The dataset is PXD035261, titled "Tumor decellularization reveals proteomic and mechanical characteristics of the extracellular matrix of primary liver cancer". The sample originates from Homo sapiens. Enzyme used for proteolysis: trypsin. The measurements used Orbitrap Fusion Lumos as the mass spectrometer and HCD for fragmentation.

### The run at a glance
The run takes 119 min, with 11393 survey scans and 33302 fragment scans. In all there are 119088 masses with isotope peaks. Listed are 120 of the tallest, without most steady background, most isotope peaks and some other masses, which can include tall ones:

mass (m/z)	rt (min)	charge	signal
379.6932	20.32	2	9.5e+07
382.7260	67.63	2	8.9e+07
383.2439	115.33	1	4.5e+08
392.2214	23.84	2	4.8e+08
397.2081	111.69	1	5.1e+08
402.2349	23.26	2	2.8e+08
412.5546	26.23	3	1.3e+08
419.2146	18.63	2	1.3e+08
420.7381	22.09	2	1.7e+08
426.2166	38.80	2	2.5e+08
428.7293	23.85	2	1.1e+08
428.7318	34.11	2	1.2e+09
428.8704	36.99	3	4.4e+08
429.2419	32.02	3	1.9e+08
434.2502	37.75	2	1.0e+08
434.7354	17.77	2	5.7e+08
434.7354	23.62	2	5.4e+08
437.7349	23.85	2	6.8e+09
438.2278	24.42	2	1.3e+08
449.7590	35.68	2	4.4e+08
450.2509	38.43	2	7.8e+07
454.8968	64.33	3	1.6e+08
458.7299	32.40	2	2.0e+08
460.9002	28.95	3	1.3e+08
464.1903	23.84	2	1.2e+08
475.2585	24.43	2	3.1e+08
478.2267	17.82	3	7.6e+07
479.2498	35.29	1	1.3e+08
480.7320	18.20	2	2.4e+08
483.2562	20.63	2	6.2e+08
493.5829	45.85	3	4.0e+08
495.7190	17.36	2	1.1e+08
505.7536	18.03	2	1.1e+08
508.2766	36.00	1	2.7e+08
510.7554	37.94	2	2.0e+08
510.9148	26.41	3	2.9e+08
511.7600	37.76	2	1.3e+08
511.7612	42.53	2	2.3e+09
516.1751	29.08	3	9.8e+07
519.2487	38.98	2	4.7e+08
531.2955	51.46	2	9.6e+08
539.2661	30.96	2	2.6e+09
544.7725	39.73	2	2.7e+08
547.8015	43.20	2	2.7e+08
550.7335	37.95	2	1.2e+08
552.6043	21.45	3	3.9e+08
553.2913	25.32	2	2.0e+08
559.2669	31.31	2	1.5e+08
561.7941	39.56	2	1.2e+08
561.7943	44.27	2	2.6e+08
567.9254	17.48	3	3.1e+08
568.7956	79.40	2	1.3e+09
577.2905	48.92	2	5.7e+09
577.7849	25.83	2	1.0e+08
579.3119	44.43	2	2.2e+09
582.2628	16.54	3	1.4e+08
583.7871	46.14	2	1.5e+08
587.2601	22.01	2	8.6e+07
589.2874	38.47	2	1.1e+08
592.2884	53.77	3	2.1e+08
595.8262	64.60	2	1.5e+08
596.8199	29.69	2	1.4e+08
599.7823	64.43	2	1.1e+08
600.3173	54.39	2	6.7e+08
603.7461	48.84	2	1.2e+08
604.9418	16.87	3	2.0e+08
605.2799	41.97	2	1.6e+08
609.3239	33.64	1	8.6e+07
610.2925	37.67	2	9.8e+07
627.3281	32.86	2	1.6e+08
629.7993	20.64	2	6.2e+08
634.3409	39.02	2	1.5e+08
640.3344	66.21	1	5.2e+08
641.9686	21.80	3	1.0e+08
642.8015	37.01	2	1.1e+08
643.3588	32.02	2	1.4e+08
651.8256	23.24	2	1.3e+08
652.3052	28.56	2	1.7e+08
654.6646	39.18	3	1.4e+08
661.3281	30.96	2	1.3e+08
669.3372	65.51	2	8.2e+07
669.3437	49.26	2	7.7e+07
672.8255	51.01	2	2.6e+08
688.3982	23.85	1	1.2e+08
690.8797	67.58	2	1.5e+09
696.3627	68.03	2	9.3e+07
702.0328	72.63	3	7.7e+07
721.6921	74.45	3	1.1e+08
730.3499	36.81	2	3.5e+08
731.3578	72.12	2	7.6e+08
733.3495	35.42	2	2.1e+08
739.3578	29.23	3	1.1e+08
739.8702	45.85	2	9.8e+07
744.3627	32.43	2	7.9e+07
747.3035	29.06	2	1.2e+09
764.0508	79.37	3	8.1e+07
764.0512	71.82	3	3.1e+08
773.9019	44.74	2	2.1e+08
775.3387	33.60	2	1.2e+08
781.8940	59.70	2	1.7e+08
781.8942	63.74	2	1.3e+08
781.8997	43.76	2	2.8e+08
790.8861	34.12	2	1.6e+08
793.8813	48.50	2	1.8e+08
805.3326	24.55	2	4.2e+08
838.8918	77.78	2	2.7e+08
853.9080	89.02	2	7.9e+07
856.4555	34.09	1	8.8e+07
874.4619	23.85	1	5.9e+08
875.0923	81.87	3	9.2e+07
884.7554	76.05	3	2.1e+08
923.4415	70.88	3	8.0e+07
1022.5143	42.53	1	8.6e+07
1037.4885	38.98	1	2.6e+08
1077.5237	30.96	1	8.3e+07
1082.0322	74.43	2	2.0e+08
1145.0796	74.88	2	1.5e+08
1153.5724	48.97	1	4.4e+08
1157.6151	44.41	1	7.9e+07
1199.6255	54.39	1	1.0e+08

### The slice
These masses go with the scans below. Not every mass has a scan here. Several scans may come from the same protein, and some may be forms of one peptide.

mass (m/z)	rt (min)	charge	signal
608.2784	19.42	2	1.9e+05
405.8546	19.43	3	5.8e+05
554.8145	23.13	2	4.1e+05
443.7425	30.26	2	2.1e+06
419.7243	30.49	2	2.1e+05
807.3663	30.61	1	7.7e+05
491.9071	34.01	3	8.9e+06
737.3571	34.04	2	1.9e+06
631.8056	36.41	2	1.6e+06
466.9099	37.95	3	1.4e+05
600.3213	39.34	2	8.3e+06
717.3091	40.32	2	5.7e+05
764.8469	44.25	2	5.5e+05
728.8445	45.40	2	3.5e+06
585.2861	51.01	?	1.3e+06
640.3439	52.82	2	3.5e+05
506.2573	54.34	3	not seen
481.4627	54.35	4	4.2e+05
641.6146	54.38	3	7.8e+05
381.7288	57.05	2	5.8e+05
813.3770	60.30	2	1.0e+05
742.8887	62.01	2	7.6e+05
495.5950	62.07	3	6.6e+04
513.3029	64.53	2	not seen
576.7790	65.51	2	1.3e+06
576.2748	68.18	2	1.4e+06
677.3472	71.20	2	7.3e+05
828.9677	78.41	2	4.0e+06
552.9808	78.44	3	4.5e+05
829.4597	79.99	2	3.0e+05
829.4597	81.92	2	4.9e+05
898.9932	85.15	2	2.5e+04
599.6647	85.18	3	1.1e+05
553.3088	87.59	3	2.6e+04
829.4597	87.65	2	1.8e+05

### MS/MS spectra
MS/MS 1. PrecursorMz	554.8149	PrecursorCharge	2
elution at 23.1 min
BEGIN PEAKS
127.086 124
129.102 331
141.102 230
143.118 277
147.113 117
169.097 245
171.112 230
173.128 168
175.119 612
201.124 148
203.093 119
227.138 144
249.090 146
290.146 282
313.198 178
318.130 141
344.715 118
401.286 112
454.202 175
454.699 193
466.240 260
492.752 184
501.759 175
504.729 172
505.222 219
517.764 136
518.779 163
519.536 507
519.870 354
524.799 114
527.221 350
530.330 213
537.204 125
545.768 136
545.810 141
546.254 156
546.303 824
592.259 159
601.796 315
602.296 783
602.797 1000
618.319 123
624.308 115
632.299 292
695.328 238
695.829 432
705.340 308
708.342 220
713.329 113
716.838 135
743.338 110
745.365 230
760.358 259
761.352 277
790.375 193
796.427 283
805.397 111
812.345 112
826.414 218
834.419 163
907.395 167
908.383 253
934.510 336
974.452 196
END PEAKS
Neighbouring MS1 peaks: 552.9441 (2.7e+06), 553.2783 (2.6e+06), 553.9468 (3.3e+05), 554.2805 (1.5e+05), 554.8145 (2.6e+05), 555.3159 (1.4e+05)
Ion assignments:
y1	175.119
y3	401.286
y4	530.330
y6	796.427
b3	313.198
b6	708.342
b8	934.510
a2	129.102
p-H2O^2	545.810
p-NH3^2	546.303
Match: VGRHEELLR (0.90)

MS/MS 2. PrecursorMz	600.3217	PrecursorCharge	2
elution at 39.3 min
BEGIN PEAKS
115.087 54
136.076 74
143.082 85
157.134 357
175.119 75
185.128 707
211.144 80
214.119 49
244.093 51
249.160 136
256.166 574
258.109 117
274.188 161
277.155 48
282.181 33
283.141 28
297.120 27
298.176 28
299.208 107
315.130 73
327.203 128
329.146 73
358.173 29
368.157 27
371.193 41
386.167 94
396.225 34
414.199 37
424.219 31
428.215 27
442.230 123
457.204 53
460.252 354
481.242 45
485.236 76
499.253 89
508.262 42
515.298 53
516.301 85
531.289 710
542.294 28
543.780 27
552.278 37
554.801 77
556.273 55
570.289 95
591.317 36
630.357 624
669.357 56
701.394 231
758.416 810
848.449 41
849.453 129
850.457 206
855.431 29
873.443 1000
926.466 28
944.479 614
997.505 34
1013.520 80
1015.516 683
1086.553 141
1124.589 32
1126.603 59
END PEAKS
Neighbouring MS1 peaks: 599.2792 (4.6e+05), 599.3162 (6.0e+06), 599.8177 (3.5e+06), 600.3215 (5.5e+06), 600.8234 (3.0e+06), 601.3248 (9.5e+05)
Ion assignments:
y1	175.119
y2	274.188
y4	460.252
y5	531.289
y6	630.357
y7	701.394
y8	758.416
y9	873.443
y10	944.479
y11	1015.516
y11^2	508.262
y12	1086.553
y12^2	543.780
b2	185.128
b3	256.166
b4	327.203
b5	442.230
b6	499.253
b7	570.289
b8	669.357
b11	926.466
y9-H2O	855.431
y9-H2O^2	428.215
y11-H2O	997.505
b5-H2O	424.219
b6-H2O	481.242
b7-H2O	552.278
a2	157.134
a4	299.208
a7	542.294
p-H2O^2	591.317
internal AA-CO	115.087
internal AA	143.082
internal AAA	214.119
internal ADG	244.093
internal AAD	258.109
internal AADG	315.130
internal AAAD	329.146
Match: LAAADGAVAGEVR (0.99)

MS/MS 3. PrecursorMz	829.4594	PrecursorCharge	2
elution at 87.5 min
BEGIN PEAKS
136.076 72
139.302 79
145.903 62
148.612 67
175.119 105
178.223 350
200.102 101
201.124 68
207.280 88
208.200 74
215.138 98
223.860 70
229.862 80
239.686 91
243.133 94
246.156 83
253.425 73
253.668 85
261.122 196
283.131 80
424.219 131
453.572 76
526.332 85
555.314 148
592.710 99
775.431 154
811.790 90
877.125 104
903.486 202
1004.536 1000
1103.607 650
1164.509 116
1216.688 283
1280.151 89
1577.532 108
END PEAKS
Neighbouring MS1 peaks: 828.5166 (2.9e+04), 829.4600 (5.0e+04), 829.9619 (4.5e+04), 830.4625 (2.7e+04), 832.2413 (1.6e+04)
Ion assignments:
y1	175.119
y2	246.156
y7	775.431
y8	903.486
y9	1004.536
y10	1103.607
y11	1216.688
b2	243.133
b5	555.314
b4-H2O	424.219
a2	215.138
internal AQ	200.102
internal VT	201.124
Match: ELAQLVTQQ(deam)SSLIAR (0.90)

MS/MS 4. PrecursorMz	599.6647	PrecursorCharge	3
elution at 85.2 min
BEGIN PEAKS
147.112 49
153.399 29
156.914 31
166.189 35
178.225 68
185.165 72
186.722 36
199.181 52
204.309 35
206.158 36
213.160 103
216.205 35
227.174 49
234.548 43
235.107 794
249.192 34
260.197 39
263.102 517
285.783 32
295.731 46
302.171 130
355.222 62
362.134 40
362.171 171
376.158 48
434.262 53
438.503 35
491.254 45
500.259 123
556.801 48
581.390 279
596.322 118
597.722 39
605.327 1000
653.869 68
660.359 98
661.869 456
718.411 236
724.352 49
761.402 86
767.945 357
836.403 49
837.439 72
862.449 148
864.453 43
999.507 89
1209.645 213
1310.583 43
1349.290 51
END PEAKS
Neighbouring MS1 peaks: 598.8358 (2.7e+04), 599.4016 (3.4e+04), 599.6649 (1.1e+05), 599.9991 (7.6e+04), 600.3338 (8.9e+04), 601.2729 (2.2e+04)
Ion assignments:
y1	147.112
y4	434.262
y6	660.359
y7	761.402
y8	862.449
y9	999.507
y9^2	500.259
y10^2	556.801
y11	1209.645
y11^2	605.327
y12^2	661.869
y13^2	718.411
y14^2	767.945
b2	263.102
b3	362.171
y9-H2O^2	491.254
y11-H2O^2	596.322
a2	235.107
internal VI-CO	185.165
internal II-CO	199.181
internal VI	213.160
internal II	227.174
Match: DFVIIPLHTTPETSVK (0.99)

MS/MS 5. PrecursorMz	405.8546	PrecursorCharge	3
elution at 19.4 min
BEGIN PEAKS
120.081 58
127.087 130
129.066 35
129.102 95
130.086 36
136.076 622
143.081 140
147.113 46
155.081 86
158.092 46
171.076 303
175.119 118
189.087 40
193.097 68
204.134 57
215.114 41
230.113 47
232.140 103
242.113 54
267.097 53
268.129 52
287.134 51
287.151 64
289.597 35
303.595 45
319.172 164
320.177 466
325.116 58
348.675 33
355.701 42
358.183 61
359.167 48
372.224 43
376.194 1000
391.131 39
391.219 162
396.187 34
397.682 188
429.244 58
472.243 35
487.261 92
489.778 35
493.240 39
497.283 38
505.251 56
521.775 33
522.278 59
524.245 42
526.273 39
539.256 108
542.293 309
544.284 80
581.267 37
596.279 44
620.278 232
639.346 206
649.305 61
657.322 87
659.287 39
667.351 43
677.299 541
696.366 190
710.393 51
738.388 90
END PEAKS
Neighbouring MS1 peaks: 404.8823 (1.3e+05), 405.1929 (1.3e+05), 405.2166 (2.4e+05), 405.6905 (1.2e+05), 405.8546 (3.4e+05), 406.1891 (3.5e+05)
Ion assignments:
y1	175.119
y2	232.140
y3	319.172
y4	376.194
y5	539.256
y6	596.279
b5	505.251
b6	620.278
b7	677.299
y1-NH3	158.092
y2-NH3	215.114
y4-H2O	358.183
y4-NH3	359.167
b2-NH3	287.151
b7-H2O	659.287
a7	649.305
F immonium	120.081
Y immonium	136.076
Match: FRGGSDGYGSGR (0.99)

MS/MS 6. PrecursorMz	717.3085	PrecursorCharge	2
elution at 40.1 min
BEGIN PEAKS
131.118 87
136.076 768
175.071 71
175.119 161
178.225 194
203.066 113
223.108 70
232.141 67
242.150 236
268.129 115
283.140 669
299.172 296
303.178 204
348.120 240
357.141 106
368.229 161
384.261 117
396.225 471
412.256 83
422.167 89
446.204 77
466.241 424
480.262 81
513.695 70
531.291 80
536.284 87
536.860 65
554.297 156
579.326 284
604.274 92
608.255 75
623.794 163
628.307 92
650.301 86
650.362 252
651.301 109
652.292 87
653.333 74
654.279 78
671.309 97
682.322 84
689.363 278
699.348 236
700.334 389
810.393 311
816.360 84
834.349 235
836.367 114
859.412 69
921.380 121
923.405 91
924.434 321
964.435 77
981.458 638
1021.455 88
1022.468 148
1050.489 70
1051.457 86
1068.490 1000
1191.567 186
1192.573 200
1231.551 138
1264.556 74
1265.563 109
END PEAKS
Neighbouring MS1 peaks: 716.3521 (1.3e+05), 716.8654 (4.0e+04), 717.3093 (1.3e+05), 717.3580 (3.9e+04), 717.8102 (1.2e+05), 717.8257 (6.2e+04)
Ion assignments:
y1	175.119
y2	303.178
y3	466.241
y4	579.326
y5	650.362
y6	810.393
y7	924.434
y8	981.458
y9	1068.490
y10	1231.551
b2	203.066
y8-NH3	964.435
y9-NH3	1051.457
b3-H2O	348.120
a2	175.071
internal YSGN	422.167
Y immonium	136.076
Match: DSYSGNC(cam)ALYQR (0.99)

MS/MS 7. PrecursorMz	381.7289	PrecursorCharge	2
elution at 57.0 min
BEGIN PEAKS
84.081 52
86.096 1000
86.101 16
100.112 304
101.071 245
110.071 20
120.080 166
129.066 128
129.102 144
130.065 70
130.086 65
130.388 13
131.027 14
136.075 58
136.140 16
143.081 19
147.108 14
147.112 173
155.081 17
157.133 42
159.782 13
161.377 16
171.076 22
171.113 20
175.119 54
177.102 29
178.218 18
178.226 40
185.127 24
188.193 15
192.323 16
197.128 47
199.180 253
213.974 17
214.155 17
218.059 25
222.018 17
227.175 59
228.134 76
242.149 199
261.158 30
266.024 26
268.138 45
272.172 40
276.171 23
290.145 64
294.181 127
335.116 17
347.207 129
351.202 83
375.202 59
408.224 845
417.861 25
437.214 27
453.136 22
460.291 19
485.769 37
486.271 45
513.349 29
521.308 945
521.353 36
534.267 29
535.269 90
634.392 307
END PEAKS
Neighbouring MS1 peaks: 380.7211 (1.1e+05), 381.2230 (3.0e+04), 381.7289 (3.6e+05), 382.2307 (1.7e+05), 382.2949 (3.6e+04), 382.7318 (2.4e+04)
Ion assignments:
y1	147.112
y2	294.181
y3	351.202
y4	408.224
y5	521.308
y5^2	261.158
y6	634.392
b2	129.066
b3	242.149
y1-H2O	129.102
y1-NH3	130.086
y2-H2O	276.171
a2	101.071
a3	214.155
internal AI-CO	157.133
internal LG	171.113
internal AI	185.127
internal IL-CO	199.180
internal IL	227.175
internal LGG	228.134
internal LGGF	375.202
K-NH3 immonium	84.081
L/I immonium	86.096
F immonium	120.080
Match: GAILGGFK (0.98)

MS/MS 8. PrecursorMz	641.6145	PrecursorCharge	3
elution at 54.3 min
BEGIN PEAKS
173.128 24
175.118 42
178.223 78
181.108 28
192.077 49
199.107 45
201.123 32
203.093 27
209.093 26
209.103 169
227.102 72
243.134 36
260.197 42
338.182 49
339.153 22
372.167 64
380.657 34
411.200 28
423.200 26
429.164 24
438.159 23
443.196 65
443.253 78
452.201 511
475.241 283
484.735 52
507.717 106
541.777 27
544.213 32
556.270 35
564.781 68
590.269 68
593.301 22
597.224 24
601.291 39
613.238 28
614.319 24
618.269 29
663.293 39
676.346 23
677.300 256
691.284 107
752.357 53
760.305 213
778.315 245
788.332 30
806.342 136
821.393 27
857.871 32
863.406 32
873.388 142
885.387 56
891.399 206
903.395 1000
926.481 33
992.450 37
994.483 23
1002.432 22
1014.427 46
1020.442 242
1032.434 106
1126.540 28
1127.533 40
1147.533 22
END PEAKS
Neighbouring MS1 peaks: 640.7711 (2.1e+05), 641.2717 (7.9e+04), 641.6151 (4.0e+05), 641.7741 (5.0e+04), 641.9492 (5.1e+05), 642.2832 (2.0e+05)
Ion assignments:
y1	175.118
y2	338.182
y3	475.241
y4	590.269
y5	677.300
y5^2	339.153
y6	806.342
y7	903.395
y7^2	452.201
y8	1032.434
y14^2	857.871
b2	209.103
b3	372.167
b5	544.213
b6	691.284
b7	778.315
b8	891.399
b9	1020.442
y6-H2O	788.332
y7-H2O	885.387
y7-H2O^2	443.196
y8-H2O	1014.427
y8-H2O^2	507.717
b7-H2O	760.305
b7-H2O^2	380.657
b8-H2O	873.388
b9-H2O	1002.432
a2	181.108
a6	663.293
a8	863.406
a9	992.450
internal SL-CO	173.128
internal EP-CO	199.107
internal SL	201.123
internal EP-H2O	209.093
internal EP	227.102
internal LE	243.134
internal PESD	429.164
Match: AHYDGFSLEPESDHYR (0.99)

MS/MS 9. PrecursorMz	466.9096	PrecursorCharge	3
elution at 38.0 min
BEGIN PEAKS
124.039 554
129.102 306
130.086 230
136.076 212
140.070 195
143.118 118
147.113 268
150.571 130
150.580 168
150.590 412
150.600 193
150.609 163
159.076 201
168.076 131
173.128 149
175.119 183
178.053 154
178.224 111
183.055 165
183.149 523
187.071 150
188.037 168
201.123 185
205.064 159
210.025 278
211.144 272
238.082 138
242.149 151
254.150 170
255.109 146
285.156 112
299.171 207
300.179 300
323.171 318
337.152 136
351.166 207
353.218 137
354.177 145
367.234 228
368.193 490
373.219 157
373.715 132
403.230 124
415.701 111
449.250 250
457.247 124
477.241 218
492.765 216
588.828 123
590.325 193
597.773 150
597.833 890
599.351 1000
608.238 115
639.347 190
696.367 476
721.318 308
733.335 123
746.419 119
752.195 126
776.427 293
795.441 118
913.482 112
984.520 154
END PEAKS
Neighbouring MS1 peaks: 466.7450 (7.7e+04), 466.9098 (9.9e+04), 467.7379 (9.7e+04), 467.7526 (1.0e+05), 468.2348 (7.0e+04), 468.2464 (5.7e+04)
Ion assignments:
y1	175.119
y5	477.241
y6	590.325
y8	776.427
y9	913.482
y9^2	457.247
y10	984.520
y10^2	492.765
y12^2	597.833
b2	205.064
y12-H2O^2	588.828
Match: GM(ox)PLAHSVLSSGAR (0.99)

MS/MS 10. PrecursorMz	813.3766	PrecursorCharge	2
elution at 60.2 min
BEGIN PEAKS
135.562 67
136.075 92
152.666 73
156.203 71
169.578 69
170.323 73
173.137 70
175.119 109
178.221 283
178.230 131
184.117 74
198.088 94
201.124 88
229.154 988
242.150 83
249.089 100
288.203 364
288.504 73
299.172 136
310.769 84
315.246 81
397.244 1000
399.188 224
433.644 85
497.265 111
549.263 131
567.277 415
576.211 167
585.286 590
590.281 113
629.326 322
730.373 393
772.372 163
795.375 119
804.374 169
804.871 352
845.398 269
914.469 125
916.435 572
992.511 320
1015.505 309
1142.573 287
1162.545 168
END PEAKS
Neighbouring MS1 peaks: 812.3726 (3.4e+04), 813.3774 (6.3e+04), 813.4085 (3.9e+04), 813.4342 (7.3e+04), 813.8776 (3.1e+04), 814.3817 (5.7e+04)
Ion assignments:
y1	175.119
y2	288.203
y5	629.326
y6	730.373
y7	845.398
y8	916.435
y9	1015.505
y10	1162.545
b2-H2O	198.088
p-H2O^2	804.374
p-NH3^2	804.871
Match: QSFTM(ox)VADTPEN(deam)LR (0.99)

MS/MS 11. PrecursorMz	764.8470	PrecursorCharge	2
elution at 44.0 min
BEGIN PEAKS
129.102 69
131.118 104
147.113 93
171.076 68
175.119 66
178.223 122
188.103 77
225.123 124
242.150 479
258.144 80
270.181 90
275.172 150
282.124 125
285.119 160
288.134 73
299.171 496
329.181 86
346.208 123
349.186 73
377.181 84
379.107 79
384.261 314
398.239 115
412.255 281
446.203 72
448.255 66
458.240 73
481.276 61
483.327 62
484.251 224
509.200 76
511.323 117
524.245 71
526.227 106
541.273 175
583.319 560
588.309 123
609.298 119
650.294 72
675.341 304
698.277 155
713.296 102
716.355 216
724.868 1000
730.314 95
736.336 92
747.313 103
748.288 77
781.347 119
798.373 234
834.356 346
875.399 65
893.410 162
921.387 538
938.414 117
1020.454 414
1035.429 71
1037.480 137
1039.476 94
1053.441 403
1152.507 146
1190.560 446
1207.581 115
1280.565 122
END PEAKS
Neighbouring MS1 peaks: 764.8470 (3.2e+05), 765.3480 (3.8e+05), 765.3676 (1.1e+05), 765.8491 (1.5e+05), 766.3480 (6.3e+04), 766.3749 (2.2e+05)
Ion assignments:
y1	175.119
y6	588.309
y7	675.341
y8	893.410
y9	1053.441
y10	1152.507
y12	1280.565
b4	377.181
y8-H2O	875.399
y9-H2O	1035.429
b3-H2O	288.134
b5-H2O	458.240
a4	349.186
Match: FTGAVC(cam)W(diox)SGPASTR (0.90)

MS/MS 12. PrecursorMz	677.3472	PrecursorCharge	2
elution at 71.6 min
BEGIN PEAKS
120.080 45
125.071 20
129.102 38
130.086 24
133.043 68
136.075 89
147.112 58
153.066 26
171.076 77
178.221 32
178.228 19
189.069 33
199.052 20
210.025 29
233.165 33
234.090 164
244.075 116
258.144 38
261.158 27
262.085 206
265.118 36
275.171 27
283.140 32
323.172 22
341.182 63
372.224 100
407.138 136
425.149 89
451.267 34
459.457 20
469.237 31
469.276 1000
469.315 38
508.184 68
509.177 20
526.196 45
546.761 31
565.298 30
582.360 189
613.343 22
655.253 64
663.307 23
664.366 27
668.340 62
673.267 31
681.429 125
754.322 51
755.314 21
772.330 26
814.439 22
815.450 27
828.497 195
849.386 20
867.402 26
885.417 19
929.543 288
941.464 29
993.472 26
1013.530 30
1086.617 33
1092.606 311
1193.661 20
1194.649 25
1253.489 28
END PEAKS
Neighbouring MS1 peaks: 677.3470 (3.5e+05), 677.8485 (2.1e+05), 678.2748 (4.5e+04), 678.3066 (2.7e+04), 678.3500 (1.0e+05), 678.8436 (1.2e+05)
Ion assignments:
y1	147.112
y2	275.171
y3	372.224
y4	469.276
y5	582.360
y6	681.429
y7	828.497
y8	929.543
y9	1092.606
y10	1193.661
b2	262.085
b3	425.149
b4	526.196
b5	673.267
b6	772.330
b7	885.417
y1-H2O	129.102
y1-NH3	130.086
y2-NH3	258.144
y4-H2O	451.267
b2-H2O	244.075
b3-H2O	407.138
b4-H2O	508.184
b5-H2O	655.253
b6-H2O	754.322
b7-H2O	867.402
a1	133.043
a2	234.090
p-H2O^2	668.340
internal TY	265.118
internal PPQ	323.172
F immonium	120.080
Y immonium	136.075
Match: C(cam)TYTFVLPPQK (0.99)

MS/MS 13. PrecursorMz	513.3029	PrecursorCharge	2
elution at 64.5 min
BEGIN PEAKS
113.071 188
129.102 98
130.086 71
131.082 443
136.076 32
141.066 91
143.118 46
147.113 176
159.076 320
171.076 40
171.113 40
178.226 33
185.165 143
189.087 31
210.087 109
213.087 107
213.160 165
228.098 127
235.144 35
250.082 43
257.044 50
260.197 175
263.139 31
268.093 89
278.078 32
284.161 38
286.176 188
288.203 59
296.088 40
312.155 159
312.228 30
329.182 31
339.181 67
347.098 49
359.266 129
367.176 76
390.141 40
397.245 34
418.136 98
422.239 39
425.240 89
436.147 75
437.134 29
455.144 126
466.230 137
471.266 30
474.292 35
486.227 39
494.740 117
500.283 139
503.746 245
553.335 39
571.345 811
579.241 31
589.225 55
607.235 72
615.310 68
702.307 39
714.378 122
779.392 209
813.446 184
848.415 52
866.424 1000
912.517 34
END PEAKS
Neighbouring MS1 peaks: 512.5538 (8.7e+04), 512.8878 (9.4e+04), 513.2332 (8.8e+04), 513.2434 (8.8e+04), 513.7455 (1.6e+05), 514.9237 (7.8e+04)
Ion assignments:
y2	288.203
y4	500.283
y5	615.310
y6	714.378
y7	813.446
b2	213.160
b3	312.228
a2	185.165
Match: VLVVDPDLR (0.90)

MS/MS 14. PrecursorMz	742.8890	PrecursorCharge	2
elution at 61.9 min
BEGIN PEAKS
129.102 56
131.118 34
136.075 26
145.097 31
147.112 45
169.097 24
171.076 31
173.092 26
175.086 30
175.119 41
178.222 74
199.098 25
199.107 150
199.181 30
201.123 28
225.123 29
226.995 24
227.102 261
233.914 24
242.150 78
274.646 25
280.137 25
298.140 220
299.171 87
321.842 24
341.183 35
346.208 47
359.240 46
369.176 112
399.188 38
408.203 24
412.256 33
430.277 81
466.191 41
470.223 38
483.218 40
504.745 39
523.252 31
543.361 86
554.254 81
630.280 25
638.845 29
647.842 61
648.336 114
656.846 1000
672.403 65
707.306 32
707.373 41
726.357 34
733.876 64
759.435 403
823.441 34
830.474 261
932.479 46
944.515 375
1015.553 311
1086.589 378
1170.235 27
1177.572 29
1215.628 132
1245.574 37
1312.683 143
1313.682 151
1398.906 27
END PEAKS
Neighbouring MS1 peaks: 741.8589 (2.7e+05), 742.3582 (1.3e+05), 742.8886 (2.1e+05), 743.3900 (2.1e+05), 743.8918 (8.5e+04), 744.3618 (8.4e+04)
Ion assignments:
y1	175.119
y3	359.240
y4	430.277
y5	543.361
y6	672.403
y7	759.435
y8	830.474
y9	944.515
y10	1015.553
y11	1086.589
y12	1215.628
y13	1312.683
y13^2	656.846
y14^2	707.373
b2	173.092
b4	399.188
b5	470.223
y13-H2O^2	647.842
y13-NH3^2	648.336
b6-H2O	523.252
a2	145.097
a3	242.150
p-H2O^2	733.876
internal TP	199.107
internal PE	227.102
internal PEA	298.140
internal PEAA	369.176
internal PEAAN	483.218
internal PEAANA	554.254
y13 M+1	1313.682
Match: ATPEAANASELAALR (0.99)

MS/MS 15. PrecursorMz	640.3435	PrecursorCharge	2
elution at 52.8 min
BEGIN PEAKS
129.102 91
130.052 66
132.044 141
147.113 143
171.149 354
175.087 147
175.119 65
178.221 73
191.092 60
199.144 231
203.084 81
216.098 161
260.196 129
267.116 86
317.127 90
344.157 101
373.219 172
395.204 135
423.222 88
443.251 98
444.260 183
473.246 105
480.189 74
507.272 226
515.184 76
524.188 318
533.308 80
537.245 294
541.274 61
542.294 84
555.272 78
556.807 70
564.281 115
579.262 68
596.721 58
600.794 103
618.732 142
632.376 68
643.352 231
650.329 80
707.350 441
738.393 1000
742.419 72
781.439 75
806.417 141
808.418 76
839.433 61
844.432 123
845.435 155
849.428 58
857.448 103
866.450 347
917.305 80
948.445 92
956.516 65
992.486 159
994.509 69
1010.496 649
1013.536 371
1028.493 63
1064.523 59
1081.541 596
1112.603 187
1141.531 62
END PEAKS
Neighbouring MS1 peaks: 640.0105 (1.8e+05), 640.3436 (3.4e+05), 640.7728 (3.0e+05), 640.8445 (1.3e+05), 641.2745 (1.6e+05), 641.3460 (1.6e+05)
Ion assignments:
y1	175.119
y3	395.204
y6	738.393
y7	866.450
y8	994.509
y9	1081.541
y9^2	541.274
b2	199.144
b5	542.294
y7-NH3	849.428
y9-NH3	1064.523
a2	171.149
internal SQQ	344.157
internal PFVGY	564.281
Match: VVSQQPFVGYR (0.99)

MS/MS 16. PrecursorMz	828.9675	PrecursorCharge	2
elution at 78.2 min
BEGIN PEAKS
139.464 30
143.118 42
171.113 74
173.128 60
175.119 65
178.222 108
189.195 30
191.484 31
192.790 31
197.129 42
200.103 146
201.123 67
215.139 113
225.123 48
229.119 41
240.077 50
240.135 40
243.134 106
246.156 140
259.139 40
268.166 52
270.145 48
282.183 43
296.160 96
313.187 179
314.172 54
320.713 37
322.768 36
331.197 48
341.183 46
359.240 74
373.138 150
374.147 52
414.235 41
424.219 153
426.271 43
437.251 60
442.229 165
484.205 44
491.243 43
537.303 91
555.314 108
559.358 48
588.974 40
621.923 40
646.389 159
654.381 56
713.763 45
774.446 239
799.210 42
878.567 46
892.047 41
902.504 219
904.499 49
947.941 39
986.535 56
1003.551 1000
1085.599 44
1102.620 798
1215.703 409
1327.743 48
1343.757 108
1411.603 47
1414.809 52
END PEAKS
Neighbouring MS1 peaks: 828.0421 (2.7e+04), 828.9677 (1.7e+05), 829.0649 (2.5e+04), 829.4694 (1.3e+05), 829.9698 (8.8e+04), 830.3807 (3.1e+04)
Compared with scan 3, the neutral mass is about 0.98 Da lighter. The peaks in common include that scan's b2, b5, y1 and y2. Moved by the same mass: that scan's y7 to 774.446, y8 to 902.504, y9 to 1003.551, y10 to 1102.620, y11 to 1215.703.
Ion assignments:
y1	175.119
y2	246.156
y3	359.240
y5	559.358
y6	646.389
y7	774.446
y8	902.504
y9	1003.551
y10	1102.620
y11	1215.703
y12	1343.757
y13	1414.809
b2	243.134
b3	314.172
b4	442.229
b5	555.314
b6	654.381
y9-NH3	986.535
y10-NH3	1085.599
b2-H2O	225.123
b3-H2O	296.160
b4-H2O	424.219
b5-H2O	537.303
a2	215.139
a4	414.235
internal VT-CO	173.128
internal AQ	200.103
internal VT	201.123
internal LAQ	313.187
internal LAQL	426.271
Match: ELAQLVTQQSSLIAR (0.99)

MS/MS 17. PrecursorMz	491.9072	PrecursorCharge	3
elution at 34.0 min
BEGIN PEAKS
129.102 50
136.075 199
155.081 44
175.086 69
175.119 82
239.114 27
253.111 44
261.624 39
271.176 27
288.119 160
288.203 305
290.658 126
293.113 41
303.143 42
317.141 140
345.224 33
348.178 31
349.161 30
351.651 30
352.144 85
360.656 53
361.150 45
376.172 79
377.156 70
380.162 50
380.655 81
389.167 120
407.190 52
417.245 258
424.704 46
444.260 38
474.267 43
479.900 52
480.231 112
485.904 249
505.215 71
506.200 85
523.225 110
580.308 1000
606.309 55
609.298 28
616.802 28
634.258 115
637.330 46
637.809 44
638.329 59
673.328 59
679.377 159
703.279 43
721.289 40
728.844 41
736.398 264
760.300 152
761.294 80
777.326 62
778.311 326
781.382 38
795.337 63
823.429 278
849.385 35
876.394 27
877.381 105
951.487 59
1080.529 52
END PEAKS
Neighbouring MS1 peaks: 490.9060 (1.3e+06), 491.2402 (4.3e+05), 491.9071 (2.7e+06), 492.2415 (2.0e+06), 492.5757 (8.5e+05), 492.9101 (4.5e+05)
Ion assignments:
y1	175.119
y2	288.203
y3	417.245
y4	580.308
y4^2	290.658
y5	679.377
y6	736.398
y7	823.429
y8	951.487
y9	1080.529
y10^2	609.298
y11^2	637.809
y12^2	673.328
b5	523.225
b8	795.337
y2-NH3	271.176
b3-H2O	239.114
b4-H2O	376.172
b4-NH3	377.156
b5-H2O	505.215
b5-NH3	506.200
b5-H2O^2	253.111
b6-NH3	634.258
b6-H2O^2	317.141
b7-NH3	721.289
b7-H2O^2	360.656
b7-NH3^2	361.150
b8-H2O	777.326
b8-NH3	778.311
b8-H2O^2	389.167
b9-H2O	876.394
b9-NH3	877.381
p-H2O^3	485.904
internal YE	293.113
internal SGVY	407.190
Y immonium	136.075
Match: QAGHEQSGVYELR (0.99)

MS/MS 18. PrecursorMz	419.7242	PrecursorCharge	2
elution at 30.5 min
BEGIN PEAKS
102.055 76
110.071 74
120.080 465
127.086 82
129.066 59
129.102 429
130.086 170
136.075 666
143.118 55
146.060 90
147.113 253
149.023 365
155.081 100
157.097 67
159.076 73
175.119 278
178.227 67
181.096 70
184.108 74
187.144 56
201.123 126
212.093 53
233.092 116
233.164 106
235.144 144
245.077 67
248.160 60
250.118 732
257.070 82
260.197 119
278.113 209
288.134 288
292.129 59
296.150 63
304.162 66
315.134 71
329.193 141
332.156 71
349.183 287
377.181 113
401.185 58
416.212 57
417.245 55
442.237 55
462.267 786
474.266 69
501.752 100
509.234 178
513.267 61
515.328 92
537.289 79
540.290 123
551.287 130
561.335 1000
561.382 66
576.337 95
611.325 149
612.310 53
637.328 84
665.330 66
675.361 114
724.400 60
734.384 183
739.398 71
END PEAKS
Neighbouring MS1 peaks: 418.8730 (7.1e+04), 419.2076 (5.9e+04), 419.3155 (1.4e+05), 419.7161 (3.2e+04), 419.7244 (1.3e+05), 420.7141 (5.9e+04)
Ion assignments:
y1	175.119
y3	349.183
y4	462.267
y5	561.335
y6	724.400
b2	278.113
b3	377.181
y3-NH3	332.156
a2	250.118
internal IS	201.123
Y immonium	136.075
Match: NYVISSR (0.95)

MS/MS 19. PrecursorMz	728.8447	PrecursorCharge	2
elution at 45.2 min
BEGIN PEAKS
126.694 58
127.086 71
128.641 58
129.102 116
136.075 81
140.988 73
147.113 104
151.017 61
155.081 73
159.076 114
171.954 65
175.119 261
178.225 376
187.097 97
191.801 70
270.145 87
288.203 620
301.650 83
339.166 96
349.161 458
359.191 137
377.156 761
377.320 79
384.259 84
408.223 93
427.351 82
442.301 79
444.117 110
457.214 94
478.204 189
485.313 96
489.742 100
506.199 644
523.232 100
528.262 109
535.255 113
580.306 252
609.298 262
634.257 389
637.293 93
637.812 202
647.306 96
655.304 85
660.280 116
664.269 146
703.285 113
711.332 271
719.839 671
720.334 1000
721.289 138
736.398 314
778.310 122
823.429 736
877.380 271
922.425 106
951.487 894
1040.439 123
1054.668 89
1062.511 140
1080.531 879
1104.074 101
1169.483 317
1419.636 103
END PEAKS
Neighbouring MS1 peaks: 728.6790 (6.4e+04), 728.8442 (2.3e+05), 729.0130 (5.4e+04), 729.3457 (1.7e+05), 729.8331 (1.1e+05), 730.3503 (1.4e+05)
Relative to scan 17, the neutral mass is about 17.02 Da lighter. Recurring here: that scan's y2, y4, y6, y7, y8, y9, y10^2 and y11^2. Shifted by that mass: scan 17's b5 to 506.199, b8 to 778.310.
Ion assignments:
y1	175.119
y2	288.203
y4	580.306
y6	736.398
y7	823.429
y8	951.487
y9	1080.531
y10^2	609.298
y11^2	637.812
b4	377.156
b5	506.199
b6	634.257
b7	721.289
b8	778.310
b9	877.380
b10	1040.439
b11	1169.483
y9-H2O	1062.511
a2	155.081
a4	349.161
a5	478.204
p-H2O^2	719.839
p-NH3^2	720.334
Y immonium	136.075
Match: (pyro)-QAGHEQSGVYELR (0.99)

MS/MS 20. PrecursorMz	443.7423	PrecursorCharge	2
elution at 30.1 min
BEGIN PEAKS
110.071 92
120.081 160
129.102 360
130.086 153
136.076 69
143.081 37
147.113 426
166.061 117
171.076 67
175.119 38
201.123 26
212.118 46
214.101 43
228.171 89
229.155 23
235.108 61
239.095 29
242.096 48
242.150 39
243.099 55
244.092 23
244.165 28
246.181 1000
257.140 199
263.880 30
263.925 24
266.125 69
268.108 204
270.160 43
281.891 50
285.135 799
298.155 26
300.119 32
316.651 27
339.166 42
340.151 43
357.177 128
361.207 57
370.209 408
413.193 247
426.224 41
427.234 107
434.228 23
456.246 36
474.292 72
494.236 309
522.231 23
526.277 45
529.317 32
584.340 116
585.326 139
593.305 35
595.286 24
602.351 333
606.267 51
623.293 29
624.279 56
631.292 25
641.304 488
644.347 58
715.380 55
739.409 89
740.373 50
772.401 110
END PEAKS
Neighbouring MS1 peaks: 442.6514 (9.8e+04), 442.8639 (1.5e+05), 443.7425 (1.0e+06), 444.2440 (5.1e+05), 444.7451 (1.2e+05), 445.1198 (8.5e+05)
Ion assignments:
y1	147.113
y2	246.181
y3	361.207
y4	474.292
y5	602.351
y6	739.409
y6^2	370.209
b2	285.135
b3	413.193
b4	526.277
b5	641.304
b6	740.373
y1-H2O	129.102
y1-NH3	130.086
y2-H2O	228.171
y2-NH3	229.155
y5-H2O	584.340
y5-NH3	585.326
b5-H2O	623.293
b5-NH3	624.279
a2	257.140
internal QL	242.150
internal HQ	266.125
internal QLD	357.177
internal QLDV	456.246
internal HQLD	494.236
H immonium	110.071
F immonium	120.081
Match: FHQLDVK (0.99)

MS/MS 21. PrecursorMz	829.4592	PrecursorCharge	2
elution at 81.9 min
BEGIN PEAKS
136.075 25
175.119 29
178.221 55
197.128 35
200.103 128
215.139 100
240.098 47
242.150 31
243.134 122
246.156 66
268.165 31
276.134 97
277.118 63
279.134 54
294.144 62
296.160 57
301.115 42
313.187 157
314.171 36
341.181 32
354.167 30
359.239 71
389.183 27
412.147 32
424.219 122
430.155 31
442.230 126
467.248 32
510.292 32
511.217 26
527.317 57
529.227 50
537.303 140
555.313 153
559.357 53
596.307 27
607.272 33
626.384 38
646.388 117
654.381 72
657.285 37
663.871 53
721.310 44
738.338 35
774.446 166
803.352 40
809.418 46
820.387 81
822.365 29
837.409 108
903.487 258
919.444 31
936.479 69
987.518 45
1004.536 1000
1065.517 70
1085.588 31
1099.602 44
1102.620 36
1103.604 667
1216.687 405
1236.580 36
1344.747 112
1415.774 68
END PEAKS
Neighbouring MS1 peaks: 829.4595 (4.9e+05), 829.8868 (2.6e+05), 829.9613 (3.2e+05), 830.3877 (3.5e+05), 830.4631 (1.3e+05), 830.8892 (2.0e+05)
The same precursor as scan 3, but 6 min earlier. A modification may sit on another residue here, which would move the fragments between the two sites. Recurring here: that scan's b2, b5, y1, y2, y8, y9, y10 and y11.
Ion assignments:
y1	175.119
y2	246.156
y3	359.239
y5	559.357
y6	646.388
y7	774.446
y8	903.487
y9	1004.536
y10	1103.604
y11	1216.687
y12	1344.747
y13	1415.774
b2	243.134
b3	314.171
b4	442.230
b5	555.313
b6	654.381
y9-NH3	987.518
y10-H2O	1085.588
y12-H2O^2	663.871
b3-H2O	296.160
b4-H2O	424.219
b5-H2O	537.303
a2	215.139
a5	527.317
a6	626.384
internal AQ	200.103
internal QL	242.150
internal LAQ	313.187
Match: ELAQLVTQ(deam)QSSLIAR (0.98)

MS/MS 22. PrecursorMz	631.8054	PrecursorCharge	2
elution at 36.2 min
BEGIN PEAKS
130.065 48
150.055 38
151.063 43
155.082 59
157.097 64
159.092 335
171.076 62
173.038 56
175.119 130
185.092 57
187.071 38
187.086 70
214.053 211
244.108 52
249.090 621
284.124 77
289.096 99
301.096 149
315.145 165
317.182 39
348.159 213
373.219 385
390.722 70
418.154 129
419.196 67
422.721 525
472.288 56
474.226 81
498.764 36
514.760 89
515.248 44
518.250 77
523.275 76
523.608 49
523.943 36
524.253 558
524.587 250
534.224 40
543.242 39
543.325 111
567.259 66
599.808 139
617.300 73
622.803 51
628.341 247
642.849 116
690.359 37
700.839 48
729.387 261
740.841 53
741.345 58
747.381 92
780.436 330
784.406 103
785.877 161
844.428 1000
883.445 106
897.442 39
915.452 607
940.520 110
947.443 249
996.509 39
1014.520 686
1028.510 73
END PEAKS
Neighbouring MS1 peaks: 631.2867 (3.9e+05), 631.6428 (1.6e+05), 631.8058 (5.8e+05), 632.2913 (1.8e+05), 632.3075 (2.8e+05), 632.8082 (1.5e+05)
Ion assignments:
y1	175.119
y5	628.341
y6	729.387
y8	915.452
y9	1014.520
b2	249.090
b3	348.159
b4	419.196
b5	534.224
y8-H2O	897.442
y9-H2O	996.509
b2-CH4SO	185.092
p-CH4SO^2	599.808
p-H2O^2	622.803
internal AD	187.071
Match: TM(ox)VADTPENLR (0.99)

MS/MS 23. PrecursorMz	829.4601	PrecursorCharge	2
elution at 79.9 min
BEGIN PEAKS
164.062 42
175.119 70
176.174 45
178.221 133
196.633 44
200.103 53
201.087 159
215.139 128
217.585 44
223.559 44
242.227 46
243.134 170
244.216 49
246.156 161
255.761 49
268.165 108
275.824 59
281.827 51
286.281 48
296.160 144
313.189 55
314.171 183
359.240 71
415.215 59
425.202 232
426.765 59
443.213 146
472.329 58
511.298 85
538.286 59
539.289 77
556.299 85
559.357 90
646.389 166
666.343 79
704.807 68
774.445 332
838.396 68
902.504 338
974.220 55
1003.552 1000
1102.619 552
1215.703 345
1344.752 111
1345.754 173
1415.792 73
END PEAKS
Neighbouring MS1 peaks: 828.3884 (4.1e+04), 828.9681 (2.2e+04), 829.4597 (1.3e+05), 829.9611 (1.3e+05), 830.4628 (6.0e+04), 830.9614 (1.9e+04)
The same precursor as scan 3, but 8 min earlier. A modification may sit on another residue here, which would move the fragments between the two sites. The peaks in common include scan 3's b2, y1 and y2.
Ion assignments:
y1	175.119
y2	246.156
y3	359.240
y4	472.329
y5	559.357
y6	646.389
y7	774.445
y8	902.504
y9	1003.552
y10	1102.619
y11	1215.703
y12	1344.752
y13	1415.792
b2	243.134
b3	314.171
b4	443.213
b5	556.299
b3-H2O	296.160
b4-H2O	425.202
b5-H2O	538.286
a2	215.139
a4	415.215
internal AQ(deam)	201.087
y12 M+1	1345.754
Match: ELAQ(deam)LVTQQSSLIAR (0.99)

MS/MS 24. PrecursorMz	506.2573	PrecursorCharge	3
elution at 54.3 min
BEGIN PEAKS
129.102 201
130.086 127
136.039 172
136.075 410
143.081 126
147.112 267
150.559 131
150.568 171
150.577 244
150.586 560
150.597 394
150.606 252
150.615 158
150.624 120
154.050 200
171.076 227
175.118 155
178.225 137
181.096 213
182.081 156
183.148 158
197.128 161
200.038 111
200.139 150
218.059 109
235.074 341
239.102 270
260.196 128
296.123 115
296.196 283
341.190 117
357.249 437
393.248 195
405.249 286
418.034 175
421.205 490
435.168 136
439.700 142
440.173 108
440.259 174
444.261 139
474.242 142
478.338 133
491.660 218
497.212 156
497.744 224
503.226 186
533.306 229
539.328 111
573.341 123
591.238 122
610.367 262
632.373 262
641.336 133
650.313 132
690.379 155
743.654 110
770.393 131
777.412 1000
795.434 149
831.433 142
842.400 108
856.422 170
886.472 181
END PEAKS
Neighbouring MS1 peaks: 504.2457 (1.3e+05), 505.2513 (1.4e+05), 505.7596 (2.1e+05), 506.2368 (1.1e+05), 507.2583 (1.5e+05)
Ion assignments:
y1	147.112
y3	341.190
y4	440.259
y5	539.328
y6	610.367
y8	886.472
b4	503.226
y1-H2O	129.102
y1-NH3	130.086
Match: M(ox)QNIQFEAVVGHK (0.90)

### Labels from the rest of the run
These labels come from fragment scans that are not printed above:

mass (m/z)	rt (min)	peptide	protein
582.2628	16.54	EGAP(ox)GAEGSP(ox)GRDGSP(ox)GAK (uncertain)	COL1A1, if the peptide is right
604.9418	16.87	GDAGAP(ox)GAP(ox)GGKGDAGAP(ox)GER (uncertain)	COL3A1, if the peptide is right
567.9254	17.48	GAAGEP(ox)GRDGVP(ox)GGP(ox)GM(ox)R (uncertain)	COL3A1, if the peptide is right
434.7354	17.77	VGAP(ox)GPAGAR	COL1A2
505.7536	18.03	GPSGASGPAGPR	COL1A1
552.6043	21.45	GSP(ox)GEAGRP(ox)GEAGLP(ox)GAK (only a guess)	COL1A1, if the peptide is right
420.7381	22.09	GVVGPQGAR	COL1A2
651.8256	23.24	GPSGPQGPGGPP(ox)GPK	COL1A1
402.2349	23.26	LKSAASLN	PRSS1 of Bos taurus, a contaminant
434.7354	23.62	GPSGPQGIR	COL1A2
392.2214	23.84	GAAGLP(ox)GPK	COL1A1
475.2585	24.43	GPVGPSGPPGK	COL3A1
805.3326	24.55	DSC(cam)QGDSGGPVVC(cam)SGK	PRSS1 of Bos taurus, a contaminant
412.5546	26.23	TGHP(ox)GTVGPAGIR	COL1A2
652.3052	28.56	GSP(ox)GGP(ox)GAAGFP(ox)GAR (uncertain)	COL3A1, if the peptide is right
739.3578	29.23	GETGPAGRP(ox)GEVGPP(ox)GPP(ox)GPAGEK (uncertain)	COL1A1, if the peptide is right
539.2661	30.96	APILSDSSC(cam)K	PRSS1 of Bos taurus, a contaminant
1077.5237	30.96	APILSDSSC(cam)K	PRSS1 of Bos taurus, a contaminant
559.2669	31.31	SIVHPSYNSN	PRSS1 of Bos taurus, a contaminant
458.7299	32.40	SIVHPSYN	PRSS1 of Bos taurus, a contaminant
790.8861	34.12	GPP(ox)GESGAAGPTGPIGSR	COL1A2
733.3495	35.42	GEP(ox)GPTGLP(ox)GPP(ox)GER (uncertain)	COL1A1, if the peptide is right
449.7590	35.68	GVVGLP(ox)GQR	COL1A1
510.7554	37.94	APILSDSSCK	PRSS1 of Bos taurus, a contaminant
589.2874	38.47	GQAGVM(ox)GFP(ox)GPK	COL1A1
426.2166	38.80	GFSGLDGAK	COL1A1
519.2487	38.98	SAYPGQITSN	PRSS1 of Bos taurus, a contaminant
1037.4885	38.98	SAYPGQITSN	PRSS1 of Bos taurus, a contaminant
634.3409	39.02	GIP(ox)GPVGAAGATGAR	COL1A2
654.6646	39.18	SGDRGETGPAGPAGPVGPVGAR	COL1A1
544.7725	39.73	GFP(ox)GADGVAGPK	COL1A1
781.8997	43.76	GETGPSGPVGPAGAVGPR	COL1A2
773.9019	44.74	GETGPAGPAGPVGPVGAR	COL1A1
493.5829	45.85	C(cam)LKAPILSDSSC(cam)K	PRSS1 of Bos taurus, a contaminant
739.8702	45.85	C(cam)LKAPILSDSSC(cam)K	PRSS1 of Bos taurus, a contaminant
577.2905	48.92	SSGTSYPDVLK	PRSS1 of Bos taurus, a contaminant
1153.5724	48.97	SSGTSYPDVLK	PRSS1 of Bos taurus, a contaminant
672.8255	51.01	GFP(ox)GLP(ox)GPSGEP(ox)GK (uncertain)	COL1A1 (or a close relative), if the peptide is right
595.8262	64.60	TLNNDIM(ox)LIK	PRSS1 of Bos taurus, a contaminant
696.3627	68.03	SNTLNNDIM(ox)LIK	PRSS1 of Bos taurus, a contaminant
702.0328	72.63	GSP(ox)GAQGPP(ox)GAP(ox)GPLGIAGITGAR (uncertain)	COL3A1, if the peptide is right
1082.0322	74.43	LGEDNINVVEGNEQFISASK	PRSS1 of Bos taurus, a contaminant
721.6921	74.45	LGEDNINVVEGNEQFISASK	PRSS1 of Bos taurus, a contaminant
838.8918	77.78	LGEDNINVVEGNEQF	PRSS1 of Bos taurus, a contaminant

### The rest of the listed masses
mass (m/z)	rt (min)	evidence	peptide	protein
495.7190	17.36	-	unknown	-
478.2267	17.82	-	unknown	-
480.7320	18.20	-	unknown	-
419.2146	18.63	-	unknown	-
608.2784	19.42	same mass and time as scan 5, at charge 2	FRGGSDGYGSGR	HNRNPA2B1
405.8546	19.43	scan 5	FRGGSDGYGSGR	HNRNPA2B1
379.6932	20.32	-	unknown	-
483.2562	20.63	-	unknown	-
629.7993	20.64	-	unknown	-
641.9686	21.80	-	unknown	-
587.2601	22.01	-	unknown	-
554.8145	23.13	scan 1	VGRHEELLR	ANGPTL6
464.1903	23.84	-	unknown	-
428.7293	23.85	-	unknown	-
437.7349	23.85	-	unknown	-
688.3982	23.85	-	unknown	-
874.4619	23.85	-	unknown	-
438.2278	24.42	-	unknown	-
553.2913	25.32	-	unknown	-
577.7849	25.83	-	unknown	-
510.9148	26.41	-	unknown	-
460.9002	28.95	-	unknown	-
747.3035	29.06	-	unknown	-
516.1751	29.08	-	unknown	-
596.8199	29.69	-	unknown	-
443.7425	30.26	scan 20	FHQLDVK	ANGPTL6
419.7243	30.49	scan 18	NYVISSR	DNASE1L3 (or a close relative)
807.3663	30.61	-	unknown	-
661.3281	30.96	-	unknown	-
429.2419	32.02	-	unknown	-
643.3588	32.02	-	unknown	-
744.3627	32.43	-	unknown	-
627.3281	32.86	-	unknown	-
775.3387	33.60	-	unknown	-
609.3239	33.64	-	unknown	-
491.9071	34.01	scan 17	QAGHEQSGVYELR	ANGPTL6
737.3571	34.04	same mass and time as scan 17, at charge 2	QAGHEQSGVYELR	ANGPTL6
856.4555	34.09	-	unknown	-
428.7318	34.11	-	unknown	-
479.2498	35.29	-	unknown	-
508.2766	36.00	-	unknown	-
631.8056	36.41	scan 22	TM(ox)VADTPENLR	LASP1
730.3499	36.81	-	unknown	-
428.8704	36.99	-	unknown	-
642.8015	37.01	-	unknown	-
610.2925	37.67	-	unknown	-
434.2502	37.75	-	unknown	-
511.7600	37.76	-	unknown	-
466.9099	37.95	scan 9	GM(ox)PLAHSVLSSGAR	SLC27A5
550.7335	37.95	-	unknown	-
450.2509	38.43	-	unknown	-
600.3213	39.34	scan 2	LAAADGAVAGEVR	ANGPTL6
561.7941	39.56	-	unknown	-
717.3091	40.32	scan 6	DSYSGNC(cam)ALYQR	ANGPTL6
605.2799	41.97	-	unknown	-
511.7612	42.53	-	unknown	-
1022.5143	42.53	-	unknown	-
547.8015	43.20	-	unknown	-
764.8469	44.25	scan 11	FTGAVC(cam)W(diox)SGPASTR	ANGPTL6
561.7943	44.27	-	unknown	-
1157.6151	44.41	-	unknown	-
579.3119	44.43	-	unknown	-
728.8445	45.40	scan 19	(pyro)-QAGHEQSGVYELR	ANGPTL6
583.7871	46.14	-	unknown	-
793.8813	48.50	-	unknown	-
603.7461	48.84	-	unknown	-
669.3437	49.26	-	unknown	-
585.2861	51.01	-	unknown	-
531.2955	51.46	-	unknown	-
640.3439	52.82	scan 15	VVSQQPFVGYR	SLC27A5
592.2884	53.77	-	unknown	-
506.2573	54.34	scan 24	M(ox)QNIQFEAVVGHK	HSD17B13
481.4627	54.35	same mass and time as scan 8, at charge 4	AHYDGFSLEPESDHYR	ANGPTL6
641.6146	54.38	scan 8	AHYDGFSLEPESDHYR	ANGPTL6
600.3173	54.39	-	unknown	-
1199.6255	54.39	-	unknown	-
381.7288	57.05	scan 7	GAILGGFK	ADH1A
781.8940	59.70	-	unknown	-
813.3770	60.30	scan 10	QSFTM(ox)VADTPEN(deam)LR	LASP1
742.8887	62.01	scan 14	ATPEAANASELAALR	ANGPTL6
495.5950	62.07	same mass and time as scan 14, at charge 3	ATPEAANASELAALR	ANGPTL6
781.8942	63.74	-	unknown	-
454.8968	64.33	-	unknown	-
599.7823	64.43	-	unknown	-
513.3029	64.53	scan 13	VLVVDPDLR	SLC27A5
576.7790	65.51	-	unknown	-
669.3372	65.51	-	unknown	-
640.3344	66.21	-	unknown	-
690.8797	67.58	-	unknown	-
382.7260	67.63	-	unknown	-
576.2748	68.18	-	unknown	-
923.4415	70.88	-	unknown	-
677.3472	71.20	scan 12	C(cam)TYTFVLPPQK	ANGPTL6
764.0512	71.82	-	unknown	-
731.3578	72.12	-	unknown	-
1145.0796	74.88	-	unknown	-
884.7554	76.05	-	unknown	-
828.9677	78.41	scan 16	ELAQLVTQQSSLIAR	ANGPTL6
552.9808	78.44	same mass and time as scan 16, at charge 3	ELAQLVTQQSSLIAR	ANGPTL6
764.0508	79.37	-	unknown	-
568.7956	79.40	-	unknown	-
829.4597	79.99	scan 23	ELAQ(deam)LVTQQSSLIAR	ANGPTL6
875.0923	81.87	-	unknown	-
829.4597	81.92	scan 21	ELAQLVTQ(deam)QSSLIAR	ANGPTL6
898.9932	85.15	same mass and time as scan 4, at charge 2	DFVIIPLHTTPETSVK	DNASE1L3
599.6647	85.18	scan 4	DFVIIPLHTTPETSVK	DNASE1L3
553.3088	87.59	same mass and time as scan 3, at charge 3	ELAQLVTQQ(deam)SSLIAR	ANGPTL6
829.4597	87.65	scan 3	ELAQLVTQQ(deam)SSLIAR	ANGPTL6
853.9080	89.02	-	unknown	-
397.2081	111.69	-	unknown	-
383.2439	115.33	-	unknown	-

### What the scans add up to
- Scans 1, 2, 3, 6, 8, 11, 12, 14, 16, 17, 19, 20, 21 and 23: 10 peptides of Angiopoietin-related protein 6 (ANGPTL6, Q8NI99). These scans cover residues 27-66, 69-77, 82-94, 157-163, 166-180, 265-277, 359-374 and 404-415 of its 470 residues.
- Scans 4 and 18: 2 peptides of Deoxyribonuclease gamma (DNASE1L3, Q13609). These scans cover residues 86-92 and 148-163 of its 305 residues. 1 of the peptides could also come from a close relative.
- Scans 9, 13 and 15: 3 peptides of Long-chain fatty acid transport protein 5 (SLC27A5, Q9Y2P5). These scans cover residues 210-232 and 499-509 of its 690 residues.
- Scans 10 and 22: 2 peptides of LIM and SH3 domain protein 1 (LASP1, Q14847). These scans cover residues 60-73 of its 261 residues.